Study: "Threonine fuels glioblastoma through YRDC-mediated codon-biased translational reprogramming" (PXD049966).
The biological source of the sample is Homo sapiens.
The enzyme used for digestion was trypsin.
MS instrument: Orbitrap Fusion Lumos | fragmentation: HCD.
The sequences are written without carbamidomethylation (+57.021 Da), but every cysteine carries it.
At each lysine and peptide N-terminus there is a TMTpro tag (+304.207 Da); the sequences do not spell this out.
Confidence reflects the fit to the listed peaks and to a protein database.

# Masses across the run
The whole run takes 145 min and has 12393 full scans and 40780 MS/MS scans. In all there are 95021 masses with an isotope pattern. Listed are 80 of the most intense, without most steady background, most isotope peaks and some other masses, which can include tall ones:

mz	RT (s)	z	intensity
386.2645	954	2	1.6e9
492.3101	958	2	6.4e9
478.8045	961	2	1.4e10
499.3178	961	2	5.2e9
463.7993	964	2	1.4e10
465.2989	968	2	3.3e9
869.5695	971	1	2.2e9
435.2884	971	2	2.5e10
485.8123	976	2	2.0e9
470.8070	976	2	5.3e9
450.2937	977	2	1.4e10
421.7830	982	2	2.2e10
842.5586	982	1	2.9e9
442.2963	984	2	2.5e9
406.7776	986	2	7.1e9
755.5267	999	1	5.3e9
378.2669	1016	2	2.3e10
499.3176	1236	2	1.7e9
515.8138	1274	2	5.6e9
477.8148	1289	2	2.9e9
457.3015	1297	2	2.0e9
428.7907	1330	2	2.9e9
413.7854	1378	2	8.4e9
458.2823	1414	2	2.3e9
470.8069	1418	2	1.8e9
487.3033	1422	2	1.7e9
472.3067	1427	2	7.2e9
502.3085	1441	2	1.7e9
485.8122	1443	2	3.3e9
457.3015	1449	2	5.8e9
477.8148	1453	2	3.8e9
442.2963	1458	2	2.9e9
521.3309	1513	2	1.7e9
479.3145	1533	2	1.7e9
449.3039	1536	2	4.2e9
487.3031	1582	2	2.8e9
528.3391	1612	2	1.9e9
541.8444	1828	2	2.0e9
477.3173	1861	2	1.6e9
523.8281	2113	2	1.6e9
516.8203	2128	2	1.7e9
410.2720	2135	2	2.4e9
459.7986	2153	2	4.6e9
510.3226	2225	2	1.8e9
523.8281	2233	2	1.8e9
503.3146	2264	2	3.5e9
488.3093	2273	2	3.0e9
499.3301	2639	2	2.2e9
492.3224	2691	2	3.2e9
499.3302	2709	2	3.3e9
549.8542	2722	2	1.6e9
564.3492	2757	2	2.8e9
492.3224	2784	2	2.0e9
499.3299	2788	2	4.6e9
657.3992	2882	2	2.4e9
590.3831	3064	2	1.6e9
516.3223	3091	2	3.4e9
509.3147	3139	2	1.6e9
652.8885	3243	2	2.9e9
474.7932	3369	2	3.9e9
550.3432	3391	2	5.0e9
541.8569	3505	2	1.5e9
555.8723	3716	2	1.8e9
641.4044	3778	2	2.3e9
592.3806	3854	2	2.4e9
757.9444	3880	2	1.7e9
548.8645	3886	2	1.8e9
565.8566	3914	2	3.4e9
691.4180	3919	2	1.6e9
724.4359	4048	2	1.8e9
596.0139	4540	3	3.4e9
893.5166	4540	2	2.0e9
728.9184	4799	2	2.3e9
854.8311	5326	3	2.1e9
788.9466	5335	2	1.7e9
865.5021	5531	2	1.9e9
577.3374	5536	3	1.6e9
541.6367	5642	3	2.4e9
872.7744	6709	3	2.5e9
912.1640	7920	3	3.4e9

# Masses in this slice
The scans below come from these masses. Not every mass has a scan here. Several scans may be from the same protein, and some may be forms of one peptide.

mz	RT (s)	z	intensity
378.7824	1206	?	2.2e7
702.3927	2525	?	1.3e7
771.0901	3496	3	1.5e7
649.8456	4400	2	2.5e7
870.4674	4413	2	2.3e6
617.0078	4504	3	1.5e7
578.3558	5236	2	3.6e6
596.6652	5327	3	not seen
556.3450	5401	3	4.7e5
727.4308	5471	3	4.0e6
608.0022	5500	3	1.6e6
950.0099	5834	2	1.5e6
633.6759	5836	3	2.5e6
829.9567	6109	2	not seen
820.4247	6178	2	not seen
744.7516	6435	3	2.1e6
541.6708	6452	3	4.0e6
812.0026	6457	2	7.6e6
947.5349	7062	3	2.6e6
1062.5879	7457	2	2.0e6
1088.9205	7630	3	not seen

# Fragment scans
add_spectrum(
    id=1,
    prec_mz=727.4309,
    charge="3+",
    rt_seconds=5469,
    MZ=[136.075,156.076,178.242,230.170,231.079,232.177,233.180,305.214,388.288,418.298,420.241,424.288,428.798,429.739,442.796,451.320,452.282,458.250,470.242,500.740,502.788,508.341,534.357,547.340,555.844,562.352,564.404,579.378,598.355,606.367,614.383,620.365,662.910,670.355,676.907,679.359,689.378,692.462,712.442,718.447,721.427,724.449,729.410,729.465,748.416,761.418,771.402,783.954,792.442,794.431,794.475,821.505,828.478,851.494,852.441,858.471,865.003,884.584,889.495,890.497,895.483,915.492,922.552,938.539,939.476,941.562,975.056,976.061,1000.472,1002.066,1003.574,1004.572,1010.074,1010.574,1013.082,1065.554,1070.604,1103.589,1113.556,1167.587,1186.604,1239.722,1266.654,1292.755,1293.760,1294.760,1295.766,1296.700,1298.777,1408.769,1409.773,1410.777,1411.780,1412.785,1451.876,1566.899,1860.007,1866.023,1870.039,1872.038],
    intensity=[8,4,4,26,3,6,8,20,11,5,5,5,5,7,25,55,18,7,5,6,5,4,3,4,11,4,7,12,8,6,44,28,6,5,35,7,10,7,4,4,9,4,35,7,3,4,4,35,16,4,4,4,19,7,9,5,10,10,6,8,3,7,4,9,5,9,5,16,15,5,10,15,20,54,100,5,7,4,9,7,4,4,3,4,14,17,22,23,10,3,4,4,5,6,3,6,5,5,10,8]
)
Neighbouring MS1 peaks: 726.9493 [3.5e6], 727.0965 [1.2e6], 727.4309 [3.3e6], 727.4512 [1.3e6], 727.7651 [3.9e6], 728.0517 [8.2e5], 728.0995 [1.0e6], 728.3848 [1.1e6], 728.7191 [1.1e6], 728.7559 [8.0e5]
Proposed sequence: FKPEELVDYK
Probability correct: 0.99
Marked peaks: 136.075 [Imm-Y], 305.214 [tag ion], 424.288 [a1], 442.796 [b2(2+)], 451.320 [y1], 452.282 [b1], 555.844 [b4(2+)], 614.383 [y2], 620.365 [b5(2+)], 676.907 [b6(2+)], 721.427 [precursor-H2O(3+)], 729.410 [y3], 783.954 [b8(2+)], 828.478 [y4], 865.003 [y9(2+)], 884.584 [b2], 941.562 [y5], 1070.604 [y6], 1239.722 [b5], 1296.700 [y8], 1451.876 [b7], 1566.899 [b8]
Probable co-eluting peptide: ETSGLM[Oxidation]LDVGPYM[Oxidation]K, 3+, precursor 727.72. Ions: 598.355 [y2], 679.359 [b4], 761.418 [y3], 792.442 [b5], 858.471 [y4], 915.492 [y5], 939.476 [b6], 1167.587 [b8], 1266.654 [b9]

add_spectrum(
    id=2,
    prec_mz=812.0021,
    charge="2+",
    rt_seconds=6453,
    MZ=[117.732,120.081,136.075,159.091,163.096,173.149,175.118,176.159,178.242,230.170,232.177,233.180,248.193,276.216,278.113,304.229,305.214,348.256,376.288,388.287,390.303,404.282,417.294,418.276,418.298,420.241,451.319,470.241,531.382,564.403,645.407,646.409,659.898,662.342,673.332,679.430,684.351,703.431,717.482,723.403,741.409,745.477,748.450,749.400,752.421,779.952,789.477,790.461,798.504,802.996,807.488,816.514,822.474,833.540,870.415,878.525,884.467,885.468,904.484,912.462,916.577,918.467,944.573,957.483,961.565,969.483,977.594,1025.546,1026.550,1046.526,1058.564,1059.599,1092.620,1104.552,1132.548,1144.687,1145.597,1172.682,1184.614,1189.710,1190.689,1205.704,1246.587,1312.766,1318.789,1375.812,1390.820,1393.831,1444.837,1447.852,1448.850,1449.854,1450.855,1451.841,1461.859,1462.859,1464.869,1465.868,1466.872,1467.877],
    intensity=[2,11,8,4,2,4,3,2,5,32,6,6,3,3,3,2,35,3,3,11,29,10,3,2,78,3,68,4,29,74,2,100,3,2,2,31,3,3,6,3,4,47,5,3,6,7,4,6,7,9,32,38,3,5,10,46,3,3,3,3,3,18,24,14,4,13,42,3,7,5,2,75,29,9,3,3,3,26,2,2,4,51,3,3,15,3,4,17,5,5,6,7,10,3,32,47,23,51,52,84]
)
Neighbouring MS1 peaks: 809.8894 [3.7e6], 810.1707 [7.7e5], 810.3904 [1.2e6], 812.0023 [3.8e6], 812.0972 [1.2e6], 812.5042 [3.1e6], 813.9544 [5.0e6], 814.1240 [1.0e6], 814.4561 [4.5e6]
Proposed sequence: ILDVAQDLK
Probability correct: 0.99
Marked peaks: 305.214 [tag ion], 390.303 [a1], 418.298 [b1], 451.319 [y1], 531.382 [b2], 564.403 [y2], 646.409 [b3], 679.430 [y3], 717.482 [a4], 745.477 [b4], 789.477 [y4-H2O], 790.461 [y4-NH3], 798.504 [b5-H2O], 802.996 [precursor-H2O(2+)], 807.488 [y4], 816.514 [b5], 878.525 [y5], 916.577 [a6], 944.573 [b6], 977.594 [y6], 1059.599 [b7], 1092.620 [y7], 1144.687 [a8], 1172.682 [b8], 1205.704 [y8]
Probable co-eluting peptide: VYSSSEFLAVQPTPTFAER, 3+, precursor 811.76. Ions: 175.118 [y1], 741.409 [b4], 918.467 [y8], 957.483 [b6], 1046.526 [y9], 1104.552 [b7], 1145.597 [y10]

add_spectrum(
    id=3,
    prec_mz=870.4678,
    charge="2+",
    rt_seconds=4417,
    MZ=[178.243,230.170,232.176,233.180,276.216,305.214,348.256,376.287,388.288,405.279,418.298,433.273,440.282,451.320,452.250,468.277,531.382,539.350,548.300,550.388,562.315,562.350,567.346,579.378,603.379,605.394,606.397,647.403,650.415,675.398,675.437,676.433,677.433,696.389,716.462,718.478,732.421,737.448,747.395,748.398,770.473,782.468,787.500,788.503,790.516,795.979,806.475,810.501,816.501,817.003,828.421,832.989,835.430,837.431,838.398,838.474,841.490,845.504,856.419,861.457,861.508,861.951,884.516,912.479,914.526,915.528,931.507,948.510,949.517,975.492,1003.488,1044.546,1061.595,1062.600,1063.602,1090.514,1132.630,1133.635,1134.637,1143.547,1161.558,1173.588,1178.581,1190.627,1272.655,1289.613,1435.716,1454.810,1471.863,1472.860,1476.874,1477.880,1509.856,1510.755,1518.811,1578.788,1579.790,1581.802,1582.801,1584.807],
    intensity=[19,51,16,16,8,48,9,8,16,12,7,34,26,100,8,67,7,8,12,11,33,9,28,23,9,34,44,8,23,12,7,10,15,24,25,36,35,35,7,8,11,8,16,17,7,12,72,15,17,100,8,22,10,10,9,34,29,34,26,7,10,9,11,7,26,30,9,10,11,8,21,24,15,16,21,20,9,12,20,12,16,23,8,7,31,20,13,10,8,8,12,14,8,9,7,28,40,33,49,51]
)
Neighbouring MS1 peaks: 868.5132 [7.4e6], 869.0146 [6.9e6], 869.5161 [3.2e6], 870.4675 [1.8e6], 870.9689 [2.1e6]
Proposed sequence: YVECFSAQK
Probability correct: 0.99
Marked peaks: 305.214 [tag ion], 440.282 [a1], 451.320 [y1], 468.277 [b1], 539.350 [a2], 562.350 [y2-NH3], 567.346 [b2], 579.378 [y2], 650.415 [y3], 696.389 [b3], 737.448 [y4], 828.421 [a4], 856.419 [b4], 861.457 [precursor-H2O(2+)], 861.951 [precursor-NH3(2+)], 884.516 [y5], 975.492 [a5], 1003.488 [b5], 1044.546 [y6], 1090.514 [b6], 1143.547 [b7-H2O], 1161.558 [b7], 1173.588 [y7], 1272.655 [y8], 1289.613 [b8]

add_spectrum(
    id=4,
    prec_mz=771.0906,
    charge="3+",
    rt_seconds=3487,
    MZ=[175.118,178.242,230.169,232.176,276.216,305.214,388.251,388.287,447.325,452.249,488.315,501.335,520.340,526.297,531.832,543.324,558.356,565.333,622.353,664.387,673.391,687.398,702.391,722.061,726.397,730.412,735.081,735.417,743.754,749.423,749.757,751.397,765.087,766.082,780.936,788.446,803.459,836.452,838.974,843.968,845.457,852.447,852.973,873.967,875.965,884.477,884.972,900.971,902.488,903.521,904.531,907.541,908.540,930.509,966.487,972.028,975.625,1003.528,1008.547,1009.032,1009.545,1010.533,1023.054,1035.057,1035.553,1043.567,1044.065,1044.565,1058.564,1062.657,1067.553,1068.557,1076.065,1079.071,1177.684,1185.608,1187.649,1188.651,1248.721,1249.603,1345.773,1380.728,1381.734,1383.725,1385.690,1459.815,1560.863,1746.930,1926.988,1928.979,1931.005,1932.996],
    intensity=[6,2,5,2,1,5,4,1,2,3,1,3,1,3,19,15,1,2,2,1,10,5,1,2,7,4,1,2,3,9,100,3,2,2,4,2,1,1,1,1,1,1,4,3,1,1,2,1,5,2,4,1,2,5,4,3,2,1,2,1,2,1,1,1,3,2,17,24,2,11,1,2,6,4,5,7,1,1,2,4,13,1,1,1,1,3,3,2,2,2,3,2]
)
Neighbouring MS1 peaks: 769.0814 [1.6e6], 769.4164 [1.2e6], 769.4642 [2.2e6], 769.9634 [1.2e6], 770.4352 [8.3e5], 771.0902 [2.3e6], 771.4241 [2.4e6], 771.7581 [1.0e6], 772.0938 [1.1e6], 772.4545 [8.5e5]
Proposed sequence: M[Oxidation]LGETNPADSKPGTIR
Probability correct: 0.99
Marked peaks: 175.118 [y1], 305.214 [tag ion], 452.249 [b1], 488.315 [y6(2+)], 501.335 [b2-CH4SO], 526.297 [y5-NH3], 531.832 [y7(2+)], 543.324 [y5], 558.356 [b3-CH4SO], 565.333 [b2], 622.353 [b3], 664.387 [y10-H2O(2+)], 673.391 [y10(2+)], 687.398 [b4-CH4SO], 730.412 [y11(2+)], 749.757 [precursor-CH4SO(3+)], 751.397 [b4], 765.087 [precursor-H2O(3+)], 780.936 [y12(2+)], 788.446 [b5-CH4SO], 803.459 [int(PADSK)], 836.452 [y13-H2O(2+)], 845.457 [y13(2+)], 852.447 [b5], 873.967 [y14(2+)], 875.965 [b11-H2O(2+)], 884.972 [b11(2+)], 902.488 [b6-CH4SO], 930.509 [y15(2+)], 966.487 [b6], 975.625 [y6], 1003.528 [b14-H2O(2+)], 1062.657 [y7], 1177.684 [y8], 1185.608 [b9-CH4SO], 1248.721 [y9], 1249.603 [b9], 1345.773 [y10], 1459.815 [y11], 1560.863 [y12], 1746.930 [y14]

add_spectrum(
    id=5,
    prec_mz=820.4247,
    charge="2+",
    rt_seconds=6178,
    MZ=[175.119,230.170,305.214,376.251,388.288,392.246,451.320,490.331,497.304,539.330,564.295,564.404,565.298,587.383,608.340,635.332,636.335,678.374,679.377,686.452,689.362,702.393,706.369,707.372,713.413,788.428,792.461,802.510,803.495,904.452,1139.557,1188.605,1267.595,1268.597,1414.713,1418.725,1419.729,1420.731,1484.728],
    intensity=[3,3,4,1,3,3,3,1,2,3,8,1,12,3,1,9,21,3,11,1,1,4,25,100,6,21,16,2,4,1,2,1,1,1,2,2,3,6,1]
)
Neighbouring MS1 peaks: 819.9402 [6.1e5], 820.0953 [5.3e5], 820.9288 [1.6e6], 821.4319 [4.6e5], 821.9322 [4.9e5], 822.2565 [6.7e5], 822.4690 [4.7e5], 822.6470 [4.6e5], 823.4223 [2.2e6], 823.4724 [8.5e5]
Proposed sequence: M[Oxidation]YYFGIAALDR
Probability correct: 0.60
Marked peaks: 175.119 [y1], 305.214 [tag ion], 788.428 [precursor-CH4SO(2+)], 1188.605 [y10]

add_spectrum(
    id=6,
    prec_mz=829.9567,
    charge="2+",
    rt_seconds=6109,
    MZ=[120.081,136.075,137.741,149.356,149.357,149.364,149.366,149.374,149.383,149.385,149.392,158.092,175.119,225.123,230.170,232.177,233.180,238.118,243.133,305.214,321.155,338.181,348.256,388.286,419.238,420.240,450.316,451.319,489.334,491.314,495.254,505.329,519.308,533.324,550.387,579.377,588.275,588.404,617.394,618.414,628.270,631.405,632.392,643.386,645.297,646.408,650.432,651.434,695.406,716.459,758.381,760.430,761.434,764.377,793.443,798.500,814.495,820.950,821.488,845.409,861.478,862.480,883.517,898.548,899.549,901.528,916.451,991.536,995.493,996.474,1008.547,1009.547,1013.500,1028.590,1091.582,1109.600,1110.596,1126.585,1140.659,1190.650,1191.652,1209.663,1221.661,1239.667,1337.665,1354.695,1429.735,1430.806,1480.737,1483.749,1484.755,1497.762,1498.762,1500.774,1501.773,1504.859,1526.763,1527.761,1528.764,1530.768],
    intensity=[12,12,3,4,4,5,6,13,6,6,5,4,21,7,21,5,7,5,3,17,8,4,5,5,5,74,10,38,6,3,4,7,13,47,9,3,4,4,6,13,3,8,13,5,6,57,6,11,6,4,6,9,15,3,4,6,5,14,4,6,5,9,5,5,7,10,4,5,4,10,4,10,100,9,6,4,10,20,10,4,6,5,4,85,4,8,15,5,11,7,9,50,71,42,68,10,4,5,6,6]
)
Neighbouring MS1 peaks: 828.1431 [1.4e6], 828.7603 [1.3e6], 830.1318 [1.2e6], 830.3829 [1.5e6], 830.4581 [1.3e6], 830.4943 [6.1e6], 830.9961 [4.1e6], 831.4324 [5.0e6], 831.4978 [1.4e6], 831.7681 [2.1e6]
Proposed sequence: DLLPASLGSYYR
Probability correct: 0.99
Marked peaks: 136.075 [Imm-Y], 158.092 [y1-NH3], 175.119 [y1], 305.214 [tag ion], 321.155 [y2-NH3], 338.181 [y2], 420.240 [b1], 505.329 [a2], 533.324 [b2], 588.275 [y4], 618.414 [a3], 628.270 [y5-NH3], 645.297 [y5], 646.408 [b3], 758.381 [y6], 814.495 [b5], 820.950 [precursor-H2O(2+)], 845.409 [y7], 883.517 [b6-H2O], 901.528 [b6], 916.451 [y8], 995.493 [y9-H2O], 996.474 [y9-NH3], 1013.500 [y9], 1126.585 [y10], 1140.659 [b9-H2O], 1221.661 [y11-H2O], 1239.667 [y11]

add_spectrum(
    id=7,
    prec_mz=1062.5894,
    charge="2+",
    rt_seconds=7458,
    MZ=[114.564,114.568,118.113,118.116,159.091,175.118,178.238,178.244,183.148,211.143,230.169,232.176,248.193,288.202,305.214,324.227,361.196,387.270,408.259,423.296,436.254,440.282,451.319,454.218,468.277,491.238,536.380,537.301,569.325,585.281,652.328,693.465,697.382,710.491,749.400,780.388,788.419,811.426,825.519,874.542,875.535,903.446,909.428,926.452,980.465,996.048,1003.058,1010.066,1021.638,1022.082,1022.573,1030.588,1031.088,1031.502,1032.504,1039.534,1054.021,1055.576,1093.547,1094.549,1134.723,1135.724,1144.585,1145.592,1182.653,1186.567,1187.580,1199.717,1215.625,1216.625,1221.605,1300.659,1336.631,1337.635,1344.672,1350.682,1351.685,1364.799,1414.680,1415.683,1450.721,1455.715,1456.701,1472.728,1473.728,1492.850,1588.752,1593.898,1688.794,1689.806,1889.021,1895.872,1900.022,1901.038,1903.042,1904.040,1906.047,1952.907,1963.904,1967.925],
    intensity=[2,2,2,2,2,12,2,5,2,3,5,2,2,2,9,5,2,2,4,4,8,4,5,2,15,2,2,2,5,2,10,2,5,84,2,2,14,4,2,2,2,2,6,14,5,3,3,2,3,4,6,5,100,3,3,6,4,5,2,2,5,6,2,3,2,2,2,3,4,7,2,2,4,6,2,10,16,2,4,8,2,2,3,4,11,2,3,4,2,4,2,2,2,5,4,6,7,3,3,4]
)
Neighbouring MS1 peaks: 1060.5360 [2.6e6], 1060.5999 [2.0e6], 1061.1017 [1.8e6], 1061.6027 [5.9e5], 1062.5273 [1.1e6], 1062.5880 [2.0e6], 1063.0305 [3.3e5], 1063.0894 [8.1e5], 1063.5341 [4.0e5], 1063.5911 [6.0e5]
Proposed sequence: YTQNDLM[Oxidation]IDPLIVLR
Probability correct: 0.99
Marked peaks: 175.118 [y1], 288.202 [y2], 305.214 [tag ion], 324.227 [int(PLI)], 387.270 [y3], 423.296 [int(PLIV)], 440.282 [a1], 468.277 [b1], 536.380 [int(PLIVL)], 569.325 [b2], 693.465 [y6-NH3], 697.382 [b3], 710.491 [y6], 811.426 [b4], 825.519 [y7], 909.428 [b5-NH3], 926.452 [b5], 1021.638 [y9-CH4SO], 1030.588 [precursor-CH4SO(2+)], 1039.534 [b6], 1134.723 [y10-CH4SO], 1135.724 [y10-CH4SO+i], 1186.567 [b7], 1187.580 [b7+i], 1350.682 [b9-CH4SO], 1351.685 [b9-CH4SO+i], 1414.680 [b9]

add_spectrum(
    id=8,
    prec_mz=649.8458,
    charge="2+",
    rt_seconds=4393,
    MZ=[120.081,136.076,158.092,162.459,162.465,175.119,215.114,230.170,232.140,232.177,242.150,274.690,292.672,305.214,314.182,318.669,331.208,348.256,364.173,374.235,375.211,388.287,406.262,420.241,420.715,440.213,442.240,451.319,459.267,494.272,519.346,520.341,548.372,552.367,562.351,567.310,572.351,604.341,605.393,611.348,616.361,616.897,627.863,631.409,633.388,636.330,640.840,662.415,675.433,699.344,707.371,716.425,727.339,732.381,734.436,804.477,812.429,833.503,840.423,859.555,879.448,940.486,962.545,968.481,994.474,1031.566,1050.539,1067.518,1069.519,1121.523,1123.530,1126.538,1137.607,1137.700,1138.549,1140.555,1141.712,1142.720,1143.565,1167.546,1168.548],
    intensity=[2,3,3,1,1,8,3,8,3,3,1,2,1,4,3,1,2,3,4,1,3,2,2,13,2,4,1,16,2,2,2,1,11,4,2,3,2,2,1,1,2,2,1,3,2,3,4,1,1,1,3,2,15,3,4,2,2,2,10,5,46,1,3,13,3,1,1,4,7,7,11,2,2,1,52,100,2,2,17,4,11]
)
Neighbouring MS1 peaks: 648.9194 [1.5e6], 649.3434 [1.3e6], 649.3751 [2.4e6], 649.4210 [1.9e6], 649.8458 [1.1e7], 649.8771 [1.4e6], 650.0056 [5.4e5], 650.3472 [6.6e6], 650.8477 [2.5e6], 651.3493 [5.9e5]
Proposed sequence: DFCIQVGR
Probability correct: 0.99
Marked peaks: 120.081 [Imm-F], 158.092 [y1-NH3], 175.119 [y1], 215.114 [y2-NH3], 232.140 [y2], 305.214 [tag ion], 314.182 [y3-NH3], 331.208 [y3], 420.241 [b1], 442.240 [y4-NH3], 459.267 [y4], 567.310 [b2], 572.351 [y5], 640.840 [precursor-H2O(2+)], 699.344 [a3], 727.339 [b3], 732.381 [y6], 812.429 [a4], 840.423 [b4], 879.448 [y7], 940.486 [a5], 968.481 [b5]

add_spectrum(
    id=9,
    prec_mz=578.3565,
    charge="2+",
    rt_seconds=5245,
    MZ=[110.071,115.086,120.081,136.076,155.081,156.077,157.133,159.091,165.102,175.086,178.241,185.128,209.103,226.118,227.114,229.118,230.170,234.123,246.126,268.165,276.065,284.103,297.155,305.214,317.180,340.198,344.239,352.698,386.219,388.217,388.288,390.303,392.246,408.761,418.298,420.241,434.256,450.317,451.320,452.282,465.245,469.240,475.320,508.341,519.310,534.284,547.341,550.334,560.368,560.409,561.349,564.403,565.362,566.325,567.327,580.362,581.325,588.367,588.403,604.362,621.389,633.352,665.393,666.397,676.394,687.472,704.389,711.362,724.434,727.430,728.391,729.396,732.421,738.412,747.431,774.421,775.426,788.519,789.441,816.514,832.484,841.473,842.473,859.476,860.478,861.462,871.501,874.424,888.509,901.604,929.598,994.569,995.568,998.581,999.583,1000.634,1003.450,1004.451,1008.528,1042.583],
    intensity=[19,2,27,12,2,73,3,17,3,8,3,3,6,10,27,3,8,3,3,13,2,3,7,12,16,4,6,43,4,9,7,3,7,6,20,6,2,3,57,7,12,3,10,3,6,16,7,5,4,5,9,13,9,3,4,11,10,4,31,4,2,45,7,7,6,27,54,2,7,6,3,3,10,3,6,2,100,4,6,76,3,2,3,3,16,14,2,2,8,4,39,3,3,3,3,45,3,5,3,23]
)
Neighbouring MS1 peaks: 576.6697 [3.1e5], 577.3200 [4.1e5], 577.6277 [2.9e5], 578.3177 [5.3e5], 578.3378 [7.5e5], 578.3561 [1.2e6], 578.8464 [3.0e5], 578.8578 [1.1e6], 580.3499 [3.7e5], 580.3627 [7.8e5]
Proposed sequence: unassigned

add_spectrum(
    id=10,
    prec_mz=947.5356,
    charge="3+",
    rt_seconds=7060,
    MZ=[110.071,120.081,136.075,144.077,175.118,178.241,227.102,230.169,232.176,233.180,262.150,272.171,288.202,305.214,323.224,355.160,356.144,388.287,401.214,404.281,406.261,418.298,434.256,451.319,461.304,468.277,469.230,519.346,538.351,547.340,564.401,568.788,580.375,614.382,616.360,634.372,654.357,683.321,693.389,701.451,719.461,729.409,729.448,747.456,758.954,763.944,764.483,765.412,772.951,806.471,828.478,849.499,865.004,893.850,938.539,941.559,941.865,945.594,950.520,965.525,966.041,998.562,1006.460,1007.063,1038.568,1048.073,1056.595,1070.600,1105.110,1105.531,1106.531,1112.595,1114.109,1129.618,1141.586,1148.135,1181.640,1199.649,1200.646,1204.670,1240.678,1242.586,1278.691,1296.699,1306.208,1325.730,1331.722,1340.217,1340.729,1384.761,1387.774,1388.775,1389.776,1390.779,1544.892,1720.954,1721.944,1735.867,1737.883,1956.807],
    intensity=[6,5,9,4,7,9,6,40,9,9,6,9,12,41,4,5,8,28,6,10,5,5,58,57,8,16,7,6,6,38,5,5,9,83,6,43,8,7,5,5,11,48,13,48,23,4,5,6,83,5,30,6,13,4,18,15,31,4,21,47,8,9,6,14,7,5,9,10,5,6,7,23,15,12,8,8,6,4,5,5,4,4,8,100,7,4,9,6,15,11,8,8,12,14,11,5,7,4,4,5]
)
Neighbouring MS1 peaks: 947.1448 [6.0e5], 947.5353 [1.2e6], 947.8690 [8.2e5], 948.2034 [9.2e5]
Compared with scan 1, the neutral mass is about 660.31 Da heavier. Recurring here: that scan's y1, y2, y3, y4, y5, y6, y8 and y9(2+). Moved by the same mass, divided by the ion's charge: that scan's b1 to 1112.595 (b6 here), b2 to 1544.892 (b7 here), b2(2+) to 772.951 (b7(2+) here), b5(2+) to 950.520 (b10(2+) here), b6(2+) to 1007.063 (b11(2+) here).
Proposed sequence: EISLW[Dioxidation]FKPEELVDYK
Probability correct: 0.90
Marked peaks: 120.081 [Imm-F], 136.075 [Imm-Y], 227.102 [int(PE)], 305.214 [tag ion], 356.144 [int(PEE)], 406.261 [a1], 434.256 [b1], 451.319 [y1], 469.230 [int(PEEL)], 519.346 [a2], 547.340 [b2], 580.375 [int(FK)], 614.382 [y2], 616.360 [b3-H2O], 634.372 [b3], 683.321 [int(PEELVD)], 719.461 [a4], 729.409 [y3], 729.448 [b4-H2O], 747.456 [b4], 763.944 [b7-H2O(2+)], 772.951 [b7(2+)], 806.471 [int(FKPE)], 828.478 [y4], 865.004 [y9(2+)], 938.539 [y10(2+)], 941.559 [y5], 941.865 [precursor-NH3(3+)], 950.520 [b10(2+)], 965.525 [b5], 1007.063 [b11(2+)], 1038.568 [y11-H2O(2+)], 1048.073 [b12-NH3(2+)], 1056.595 [b12(2+)], 1070.600 [y6], 1105.110 [b13-H2O(2+)], 1112.595 [b6], 1114.109 [b13(2+)], 1181.640 [y7-H2O], 1199.649 [y7], 1200.646 [y7+i], 1278.691 [y8-H2O], 1296.699 [y8], 1544.892 [b7]

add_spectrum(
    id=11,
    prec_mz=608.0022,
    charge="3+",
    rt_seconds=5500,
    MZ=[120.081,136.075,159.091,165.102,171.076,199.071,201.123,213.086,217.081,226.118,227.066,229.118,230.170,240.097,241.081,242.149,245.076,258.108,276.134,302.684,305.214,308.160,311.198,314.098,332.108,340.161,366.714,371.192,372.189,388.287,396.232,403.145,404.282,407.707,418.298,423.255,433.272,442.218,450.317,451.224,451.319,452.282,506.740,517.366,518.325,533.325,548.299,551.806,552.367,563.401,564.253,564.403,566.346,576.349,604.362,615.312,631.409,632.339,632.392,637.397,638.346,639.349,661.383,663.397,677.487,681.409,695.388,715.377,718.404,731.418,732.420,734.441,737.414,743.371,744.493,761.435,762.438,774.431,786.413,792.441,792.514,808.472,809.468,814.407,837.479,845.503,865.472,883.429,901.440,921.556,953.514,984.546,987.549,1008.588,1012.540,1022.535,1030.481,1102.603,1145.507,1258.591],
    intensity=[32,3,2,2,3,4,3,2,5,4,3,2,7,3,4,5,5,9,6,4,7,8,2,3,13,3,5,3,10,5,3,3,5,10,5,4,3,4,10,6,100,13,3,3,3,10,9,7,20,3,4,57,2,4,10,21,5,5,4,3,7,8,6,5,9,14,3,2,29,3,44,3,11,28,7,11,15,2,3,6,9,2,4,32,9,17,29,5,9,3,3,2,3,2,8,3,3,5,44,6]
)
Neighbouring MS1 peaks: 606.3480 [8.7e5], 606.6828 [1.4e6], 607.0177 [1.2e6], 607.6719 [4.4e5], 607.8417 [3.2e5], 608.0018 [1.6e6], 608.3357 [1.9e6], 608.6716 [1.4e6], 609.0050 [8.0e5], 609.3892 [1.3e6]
Proposed sequence: FM[Dioxidation]QASEDLLK
Probability correct: 0.90
Marked peaks: 120.081 [Imm-F], 199.071 [int(SE-H2O)], 201.123 [int(DL-CO)], 217.081 [int(SE)], 227.066 [int(ED-H2O)], 229.118 [int(DL)], 245.076 [int(ED)], 305.214 [tag ion], 314.098 [int(SED-H2O)], 332.108 [int(SED)], 403.145 [int(ASED)], 451.319 [y1], 452.282 [b1], 564.403 [y2], 615.312 [b2], 677.487 [y3], 715.377 [a3], 743.371 [b3], 786.413 [a4], 792.514 [y4], 814.407 [b4], 883.429 [b5-H2O], 901.440 [b5], 921.556 [y5], 1008.588 [y6], 1030.481 [b6], 1145.507 [b7], 1258.591 [b8]

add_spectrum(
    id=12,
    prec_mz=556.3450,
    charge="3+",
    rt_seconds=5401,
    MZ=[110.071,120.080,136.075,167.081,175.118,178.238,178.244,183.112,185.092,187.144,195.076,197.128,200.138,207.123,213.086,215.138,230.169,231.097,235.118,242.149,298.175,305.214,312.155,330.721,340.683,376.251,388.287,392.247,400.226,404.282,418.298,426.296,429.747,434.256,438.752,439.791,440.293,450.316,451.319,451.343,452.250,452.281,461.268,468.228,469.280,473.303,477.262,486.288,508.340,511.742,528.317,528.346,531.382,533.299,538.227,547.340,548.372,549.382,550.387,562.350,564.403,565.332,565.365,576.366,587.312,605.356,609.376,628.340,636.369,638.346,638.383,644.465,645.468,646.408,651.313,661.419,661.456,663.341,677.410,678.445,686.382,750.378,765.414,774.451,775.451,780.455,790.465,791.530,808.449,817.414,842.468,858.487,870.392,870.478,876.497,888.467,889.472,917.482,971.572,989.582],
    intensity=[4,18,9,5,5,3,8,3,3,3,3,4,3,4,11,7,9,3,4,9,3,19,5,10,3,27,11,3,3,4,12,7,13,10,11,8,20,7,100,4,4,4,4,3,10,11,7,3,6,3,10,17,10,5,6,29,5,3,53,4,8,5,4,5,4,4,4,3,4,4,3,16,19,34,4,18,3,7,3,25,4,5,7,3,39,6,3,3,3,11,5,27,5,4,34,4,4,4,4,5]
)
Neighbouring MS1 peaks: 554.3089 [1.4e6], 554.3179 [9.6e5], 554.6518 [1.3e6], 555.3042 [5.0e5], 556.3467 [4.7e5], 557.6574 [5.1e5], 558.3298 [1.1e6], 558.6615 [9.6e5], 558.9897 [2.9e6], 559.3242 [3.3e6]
Proposed sequence: ELVETLQVK
Probability correct: 0.99
Marked peaks: 187.144 [int(TL-CO)], 197.128 [int(TL-H2O)], 213.086 [int(ET-H2O)], 215.138 [int(TL)], 231.097 [int(ET)], 242.149 [int(LQ)], 305.214 [tag ion], 434.256 [b1], 451.319 [y1], 547.340 [b2], 550.387 [y2], 646.408 [b3], 661.419 [y3-NH3], 678.445 [y3], 775.451 [b4], 791.530 [y4], 858.487 [b5-H2O], 876.497 [b5], 971.572 [b6-H2O], 989.582 [b6]

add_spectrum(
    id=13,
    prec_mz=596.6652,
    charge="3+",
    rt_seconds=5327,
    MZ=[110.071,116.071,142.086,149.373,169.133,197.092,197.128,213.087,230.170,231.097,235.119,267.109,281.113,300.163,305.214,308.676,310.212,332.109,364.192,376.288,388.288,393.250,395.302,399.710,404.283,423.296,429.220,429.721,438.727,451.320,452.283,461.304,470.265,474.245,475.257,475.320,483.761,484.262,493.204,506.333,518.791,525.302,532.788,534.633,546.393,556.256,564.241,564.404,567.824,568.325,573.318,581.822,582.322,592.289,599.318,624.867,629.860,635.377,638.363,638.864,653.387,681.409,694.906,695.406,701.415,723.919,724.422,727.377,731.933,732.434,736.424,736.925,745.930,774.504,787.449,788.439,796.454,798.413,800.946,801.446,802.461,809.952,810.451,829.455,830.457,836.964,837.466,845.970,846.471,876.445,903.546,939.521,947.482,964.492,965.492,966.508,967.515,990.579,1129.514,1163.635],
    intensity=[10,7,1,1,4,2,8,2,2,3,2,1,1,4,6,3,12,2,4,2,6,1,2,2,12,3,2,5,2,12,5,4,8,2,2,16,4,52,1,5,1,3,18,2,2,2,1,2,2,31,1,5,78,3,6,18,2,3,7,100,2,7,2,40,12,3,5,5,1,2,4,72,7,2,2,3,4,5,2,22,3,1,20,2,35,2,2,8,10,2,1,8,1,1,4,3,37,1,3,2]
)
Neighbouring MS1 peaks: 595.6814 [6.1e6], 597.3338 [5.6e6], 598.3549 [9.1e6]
Proposed sequence: FM[Oxidation]QASED[Dehydrated]LLK
Probability correct: 0.20
Not ruled out: FM[Oxidation]QASE[Dehydrated]DLLK (confidence 0.10); FM[Oxidation]QAS[Dehydrated]EDLLK (confidence 0.05)
The peaks do not settle the modification site.
Marked peaks, taking the likeliest candidate: 305.214 [tag ion], 451.320 [y1], 452.283 [b1], 546.393 [y2-H2O], 564.404 [y2], 599.318 [b2], 727.377 [b3], 774.504 [y4], 798.413 [b4], 903.546 [y5], 990.579 [y6]

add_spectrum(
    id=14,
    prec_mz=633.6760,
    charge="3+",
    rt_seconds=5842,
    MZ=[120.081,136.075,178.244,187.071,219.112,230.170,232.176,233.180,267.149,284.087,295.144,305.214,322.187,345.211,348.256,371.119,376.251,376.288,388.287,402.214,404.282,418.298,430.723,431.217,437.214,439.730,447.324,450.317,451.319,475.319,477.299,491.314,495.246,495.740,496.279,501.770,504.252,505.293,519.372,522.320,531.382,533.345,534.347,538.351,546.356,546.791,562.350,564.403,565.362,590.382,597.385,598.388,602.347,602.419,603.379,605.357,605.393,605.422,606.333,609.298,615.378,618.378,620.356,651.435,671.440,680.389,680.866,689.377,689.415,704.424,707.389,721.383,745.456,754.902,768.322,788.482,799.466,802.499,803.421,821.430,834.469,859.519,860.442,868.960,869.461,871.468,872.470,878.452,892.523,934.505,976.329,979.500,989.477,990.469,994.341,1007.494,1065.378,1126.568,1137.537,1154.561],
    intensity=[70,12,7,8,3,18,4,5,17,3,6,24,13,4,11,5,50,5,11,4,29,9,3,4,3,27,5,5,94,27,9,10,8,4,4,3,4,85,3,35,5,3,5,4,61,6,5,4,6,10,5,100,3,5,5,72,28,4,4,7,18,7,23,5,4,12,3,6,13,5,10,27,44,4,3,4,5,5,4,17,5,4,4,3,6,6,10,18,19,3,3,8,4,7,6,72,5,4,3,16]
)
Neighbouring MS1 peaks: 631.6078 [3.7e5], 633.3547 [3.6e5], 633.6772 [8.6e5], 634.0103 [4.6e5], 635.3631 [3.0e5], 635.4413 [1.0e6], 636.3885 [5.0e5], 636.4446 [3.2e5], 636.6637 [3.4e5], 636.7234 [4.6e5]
Proposed sequence: VSESNGEFFFK
Probability correct: 0.99
Marked peaks: 120.081 [Imm-F], 305.214 [tag ion], 376.288 [a1], 404.282 [b1], 451.319 [y1], 491.314 [b2], 598.388 [y2], 602.347 [b3-H2O], 620.356 [b3], 689.377 [b4-H2O], 707.389 [b4], 745.456 [y3], 803.421 [b5-H2O], 821.430 [b5], 860.442 [b6-H2O], 878.452 [b6], 892.523 [y4], 979.500 [a7], 989.477 [b7-H2O], 990.469 [b7-NH3], 1007.494 [b7], 1126.568 [a8], 1137.537 [b8-NH3], 1154.561 [b8]

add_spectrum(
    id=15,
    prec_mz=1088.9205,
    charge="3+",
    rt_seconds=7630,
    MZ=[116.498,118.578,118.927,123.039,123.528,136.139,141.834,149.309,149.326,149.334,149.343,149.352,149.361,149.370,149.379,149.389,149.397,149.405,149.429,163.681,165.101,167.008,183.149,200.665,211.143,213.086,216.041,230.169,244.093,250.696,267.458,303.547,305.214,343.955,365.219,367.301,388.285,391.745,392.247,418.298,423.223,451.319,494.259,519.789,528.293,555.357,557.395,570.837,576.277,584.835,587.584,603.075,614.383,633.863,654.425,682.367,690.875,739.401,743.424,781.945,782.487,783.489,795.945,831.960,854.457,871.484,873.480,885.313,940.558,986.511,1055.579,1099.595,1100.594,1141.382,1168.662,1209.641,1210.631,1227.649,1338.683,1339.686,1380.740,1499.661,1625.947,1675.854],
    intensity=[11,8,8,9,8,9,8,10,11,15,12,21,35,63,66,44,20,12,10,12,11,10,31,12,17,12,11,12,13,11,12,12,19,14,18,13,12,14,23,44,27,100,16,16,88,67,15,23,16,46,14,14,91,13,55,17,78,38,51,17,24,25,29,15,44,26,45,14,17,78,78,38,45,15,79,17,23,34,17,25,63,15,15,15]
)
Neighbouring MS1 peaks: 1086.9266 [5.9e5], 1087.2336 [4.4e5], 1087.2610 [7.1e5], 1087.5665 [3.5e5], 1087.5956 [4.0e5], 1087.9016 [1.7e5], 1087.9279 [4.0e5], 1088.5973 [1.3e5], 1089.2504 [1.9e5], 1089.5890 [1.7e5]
Proposed sequence: IHVQGTDLPDPIATFQQLDQEYK
Probability correct: 0.99
Marked peaks: 183.149 [int(LP-CO)], 211.143 [int(LP)], 213.086 [int(PD)], 244.093 [int(DQ)], 305.214 [tag ion], 391.745 [b4(2+)], 418.298 [b1], 423.223 [int(LPDP)], 451.319 [y1], 494.259 [int(PDPIA)], 528.293 [b7(2+)], 555.357 [b2], 584.835 [b8(2+)], 614.383 [y2], 654.425 [b3], 682.367 [b10-NH3(2+)], 690.875 [b10(2+)], 739.401 [b11(2+)], 743.424 [y3], 782.487 [b4], 795.945 [b12(2+)], 854.457 [y4-NH3], 871.484 [y4], 873.480 [b14-NH3(2+)], 940.558 [b6], 986.511 [y5], 1055.579 [b7], 1099.595 [y6], 1100.594 [y6+i], 1168.662 [b8], 1209.641 [y7-H2O], 1210.631 [y7-NH3], 1227.649 [y7], 1338.683 [y8-NH3], 1339.686 [y8-NH3+i], 1380.740 [b10]

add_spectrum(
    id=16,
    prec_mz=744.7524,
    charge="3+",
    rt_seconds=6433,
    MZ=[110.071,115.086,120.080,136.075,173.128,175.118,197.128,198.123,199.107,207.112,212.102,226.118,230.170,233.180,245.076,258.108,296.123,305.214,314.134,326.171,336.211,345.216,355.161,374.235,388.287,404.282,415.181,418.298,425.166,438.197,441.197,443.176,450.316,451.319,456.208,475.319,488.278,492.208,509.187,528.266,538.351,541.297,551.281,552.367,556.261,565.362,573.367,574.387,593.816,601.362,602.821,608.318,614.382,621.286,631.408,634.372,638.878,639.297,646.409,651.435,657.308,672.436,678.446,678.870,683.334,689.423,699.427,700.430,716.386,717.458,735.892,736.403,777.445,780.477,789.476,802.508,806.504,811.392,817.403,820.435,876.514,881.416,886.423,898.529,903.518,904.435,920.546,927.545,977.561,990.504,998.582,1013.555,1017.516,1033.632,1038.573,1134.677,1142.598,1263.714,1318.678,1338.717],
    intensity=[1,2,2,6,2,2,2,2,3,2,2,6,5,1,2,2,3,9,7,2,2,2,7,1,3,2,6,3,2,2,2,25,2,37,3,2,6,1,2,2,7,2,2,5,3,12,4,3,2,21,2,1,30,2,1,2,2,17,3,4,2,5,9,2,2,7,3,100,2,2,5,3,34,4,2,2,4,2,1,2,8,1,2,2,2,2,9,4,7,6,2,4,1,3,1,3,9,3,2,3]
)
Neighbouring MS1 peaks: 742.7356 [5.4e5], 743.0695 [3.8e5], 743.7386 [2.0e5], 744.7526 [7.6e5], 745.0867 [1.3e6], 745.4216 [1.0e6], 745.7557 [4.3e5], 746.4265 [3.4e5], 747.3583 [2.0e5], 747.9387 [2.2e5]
Proposed sequence: unassigned

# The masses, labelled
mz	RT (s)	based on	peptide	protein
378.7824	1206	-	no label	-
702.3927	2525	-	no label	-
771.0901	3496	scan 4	M[Oxidation]LGETNPADSKPGTIR	NME2 (or a close relative)
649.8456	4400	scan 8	DFCIQVGR	NME2 (or a close relative)
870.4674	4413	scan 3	YVECFSAQK	PTPRG
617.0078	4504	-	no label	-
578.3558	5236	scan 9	no label	-
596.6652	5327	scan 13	FM[Oxidation]QASED[Dehydrated]LLK (only a guess)	a variant or close relative of NME2, if the peptide is right
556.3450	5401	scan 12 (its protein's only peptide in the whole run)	ELVETLQVK	SPATA2 (rests on one peptide)
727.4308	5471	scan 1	FKPEELVDYK	NME2 (or a close relative)
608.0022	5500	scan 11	FM[Dioxidation]QASEDLLK	a variant or close relative of NME2
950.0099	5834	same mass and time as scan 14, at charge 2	VSESNGEFFFK	INTS2
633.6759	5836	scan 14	VSESNGEFFFK	INTS2
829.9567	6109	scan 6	DLLPASLGSYYR	PTPRG
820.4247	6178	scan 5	M[Oxidation]YYFGIAALDR (uncertain)	CNOT1, if the peptide is right
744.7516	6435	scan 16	no label	-
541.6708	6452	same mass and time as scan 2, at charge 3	ILDVAQDLK	CNOT1
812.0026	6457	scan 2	ILDVAQDLK	CNOT1
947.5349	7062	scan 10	EISLW[Dioxidation]FKPEELVDYK	NME2
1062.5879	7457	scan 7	YTQNDLM[Oxidation]IDPLIVLR	INTS2
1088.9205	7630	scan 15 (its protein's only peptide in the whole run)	IHVQGTDLPDPIATFQQLDQEYK	DDX52 (rests on one peptide)

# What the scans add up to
- Scans 1, 4, 8, 10 and 11: 5 peptides of Nucleoside diphosphate kinase B (NME2, P22392) or of its close relatives. Scan 13 may belong here too.
- Scans 3 and 6: 2 peptides of Receptor-type tyrosine-protein phosphatase gamma (PTPRG, P23470). These scans cover residues 240-251 and 1164-1172 of its 1445 residues.
- Scans 7 and 14: 2 peptides of Integrator complex subunit 2 (INTS2, Q9H0H0). These scans cover residues 153-163 and 848-862 of its 1204 residues.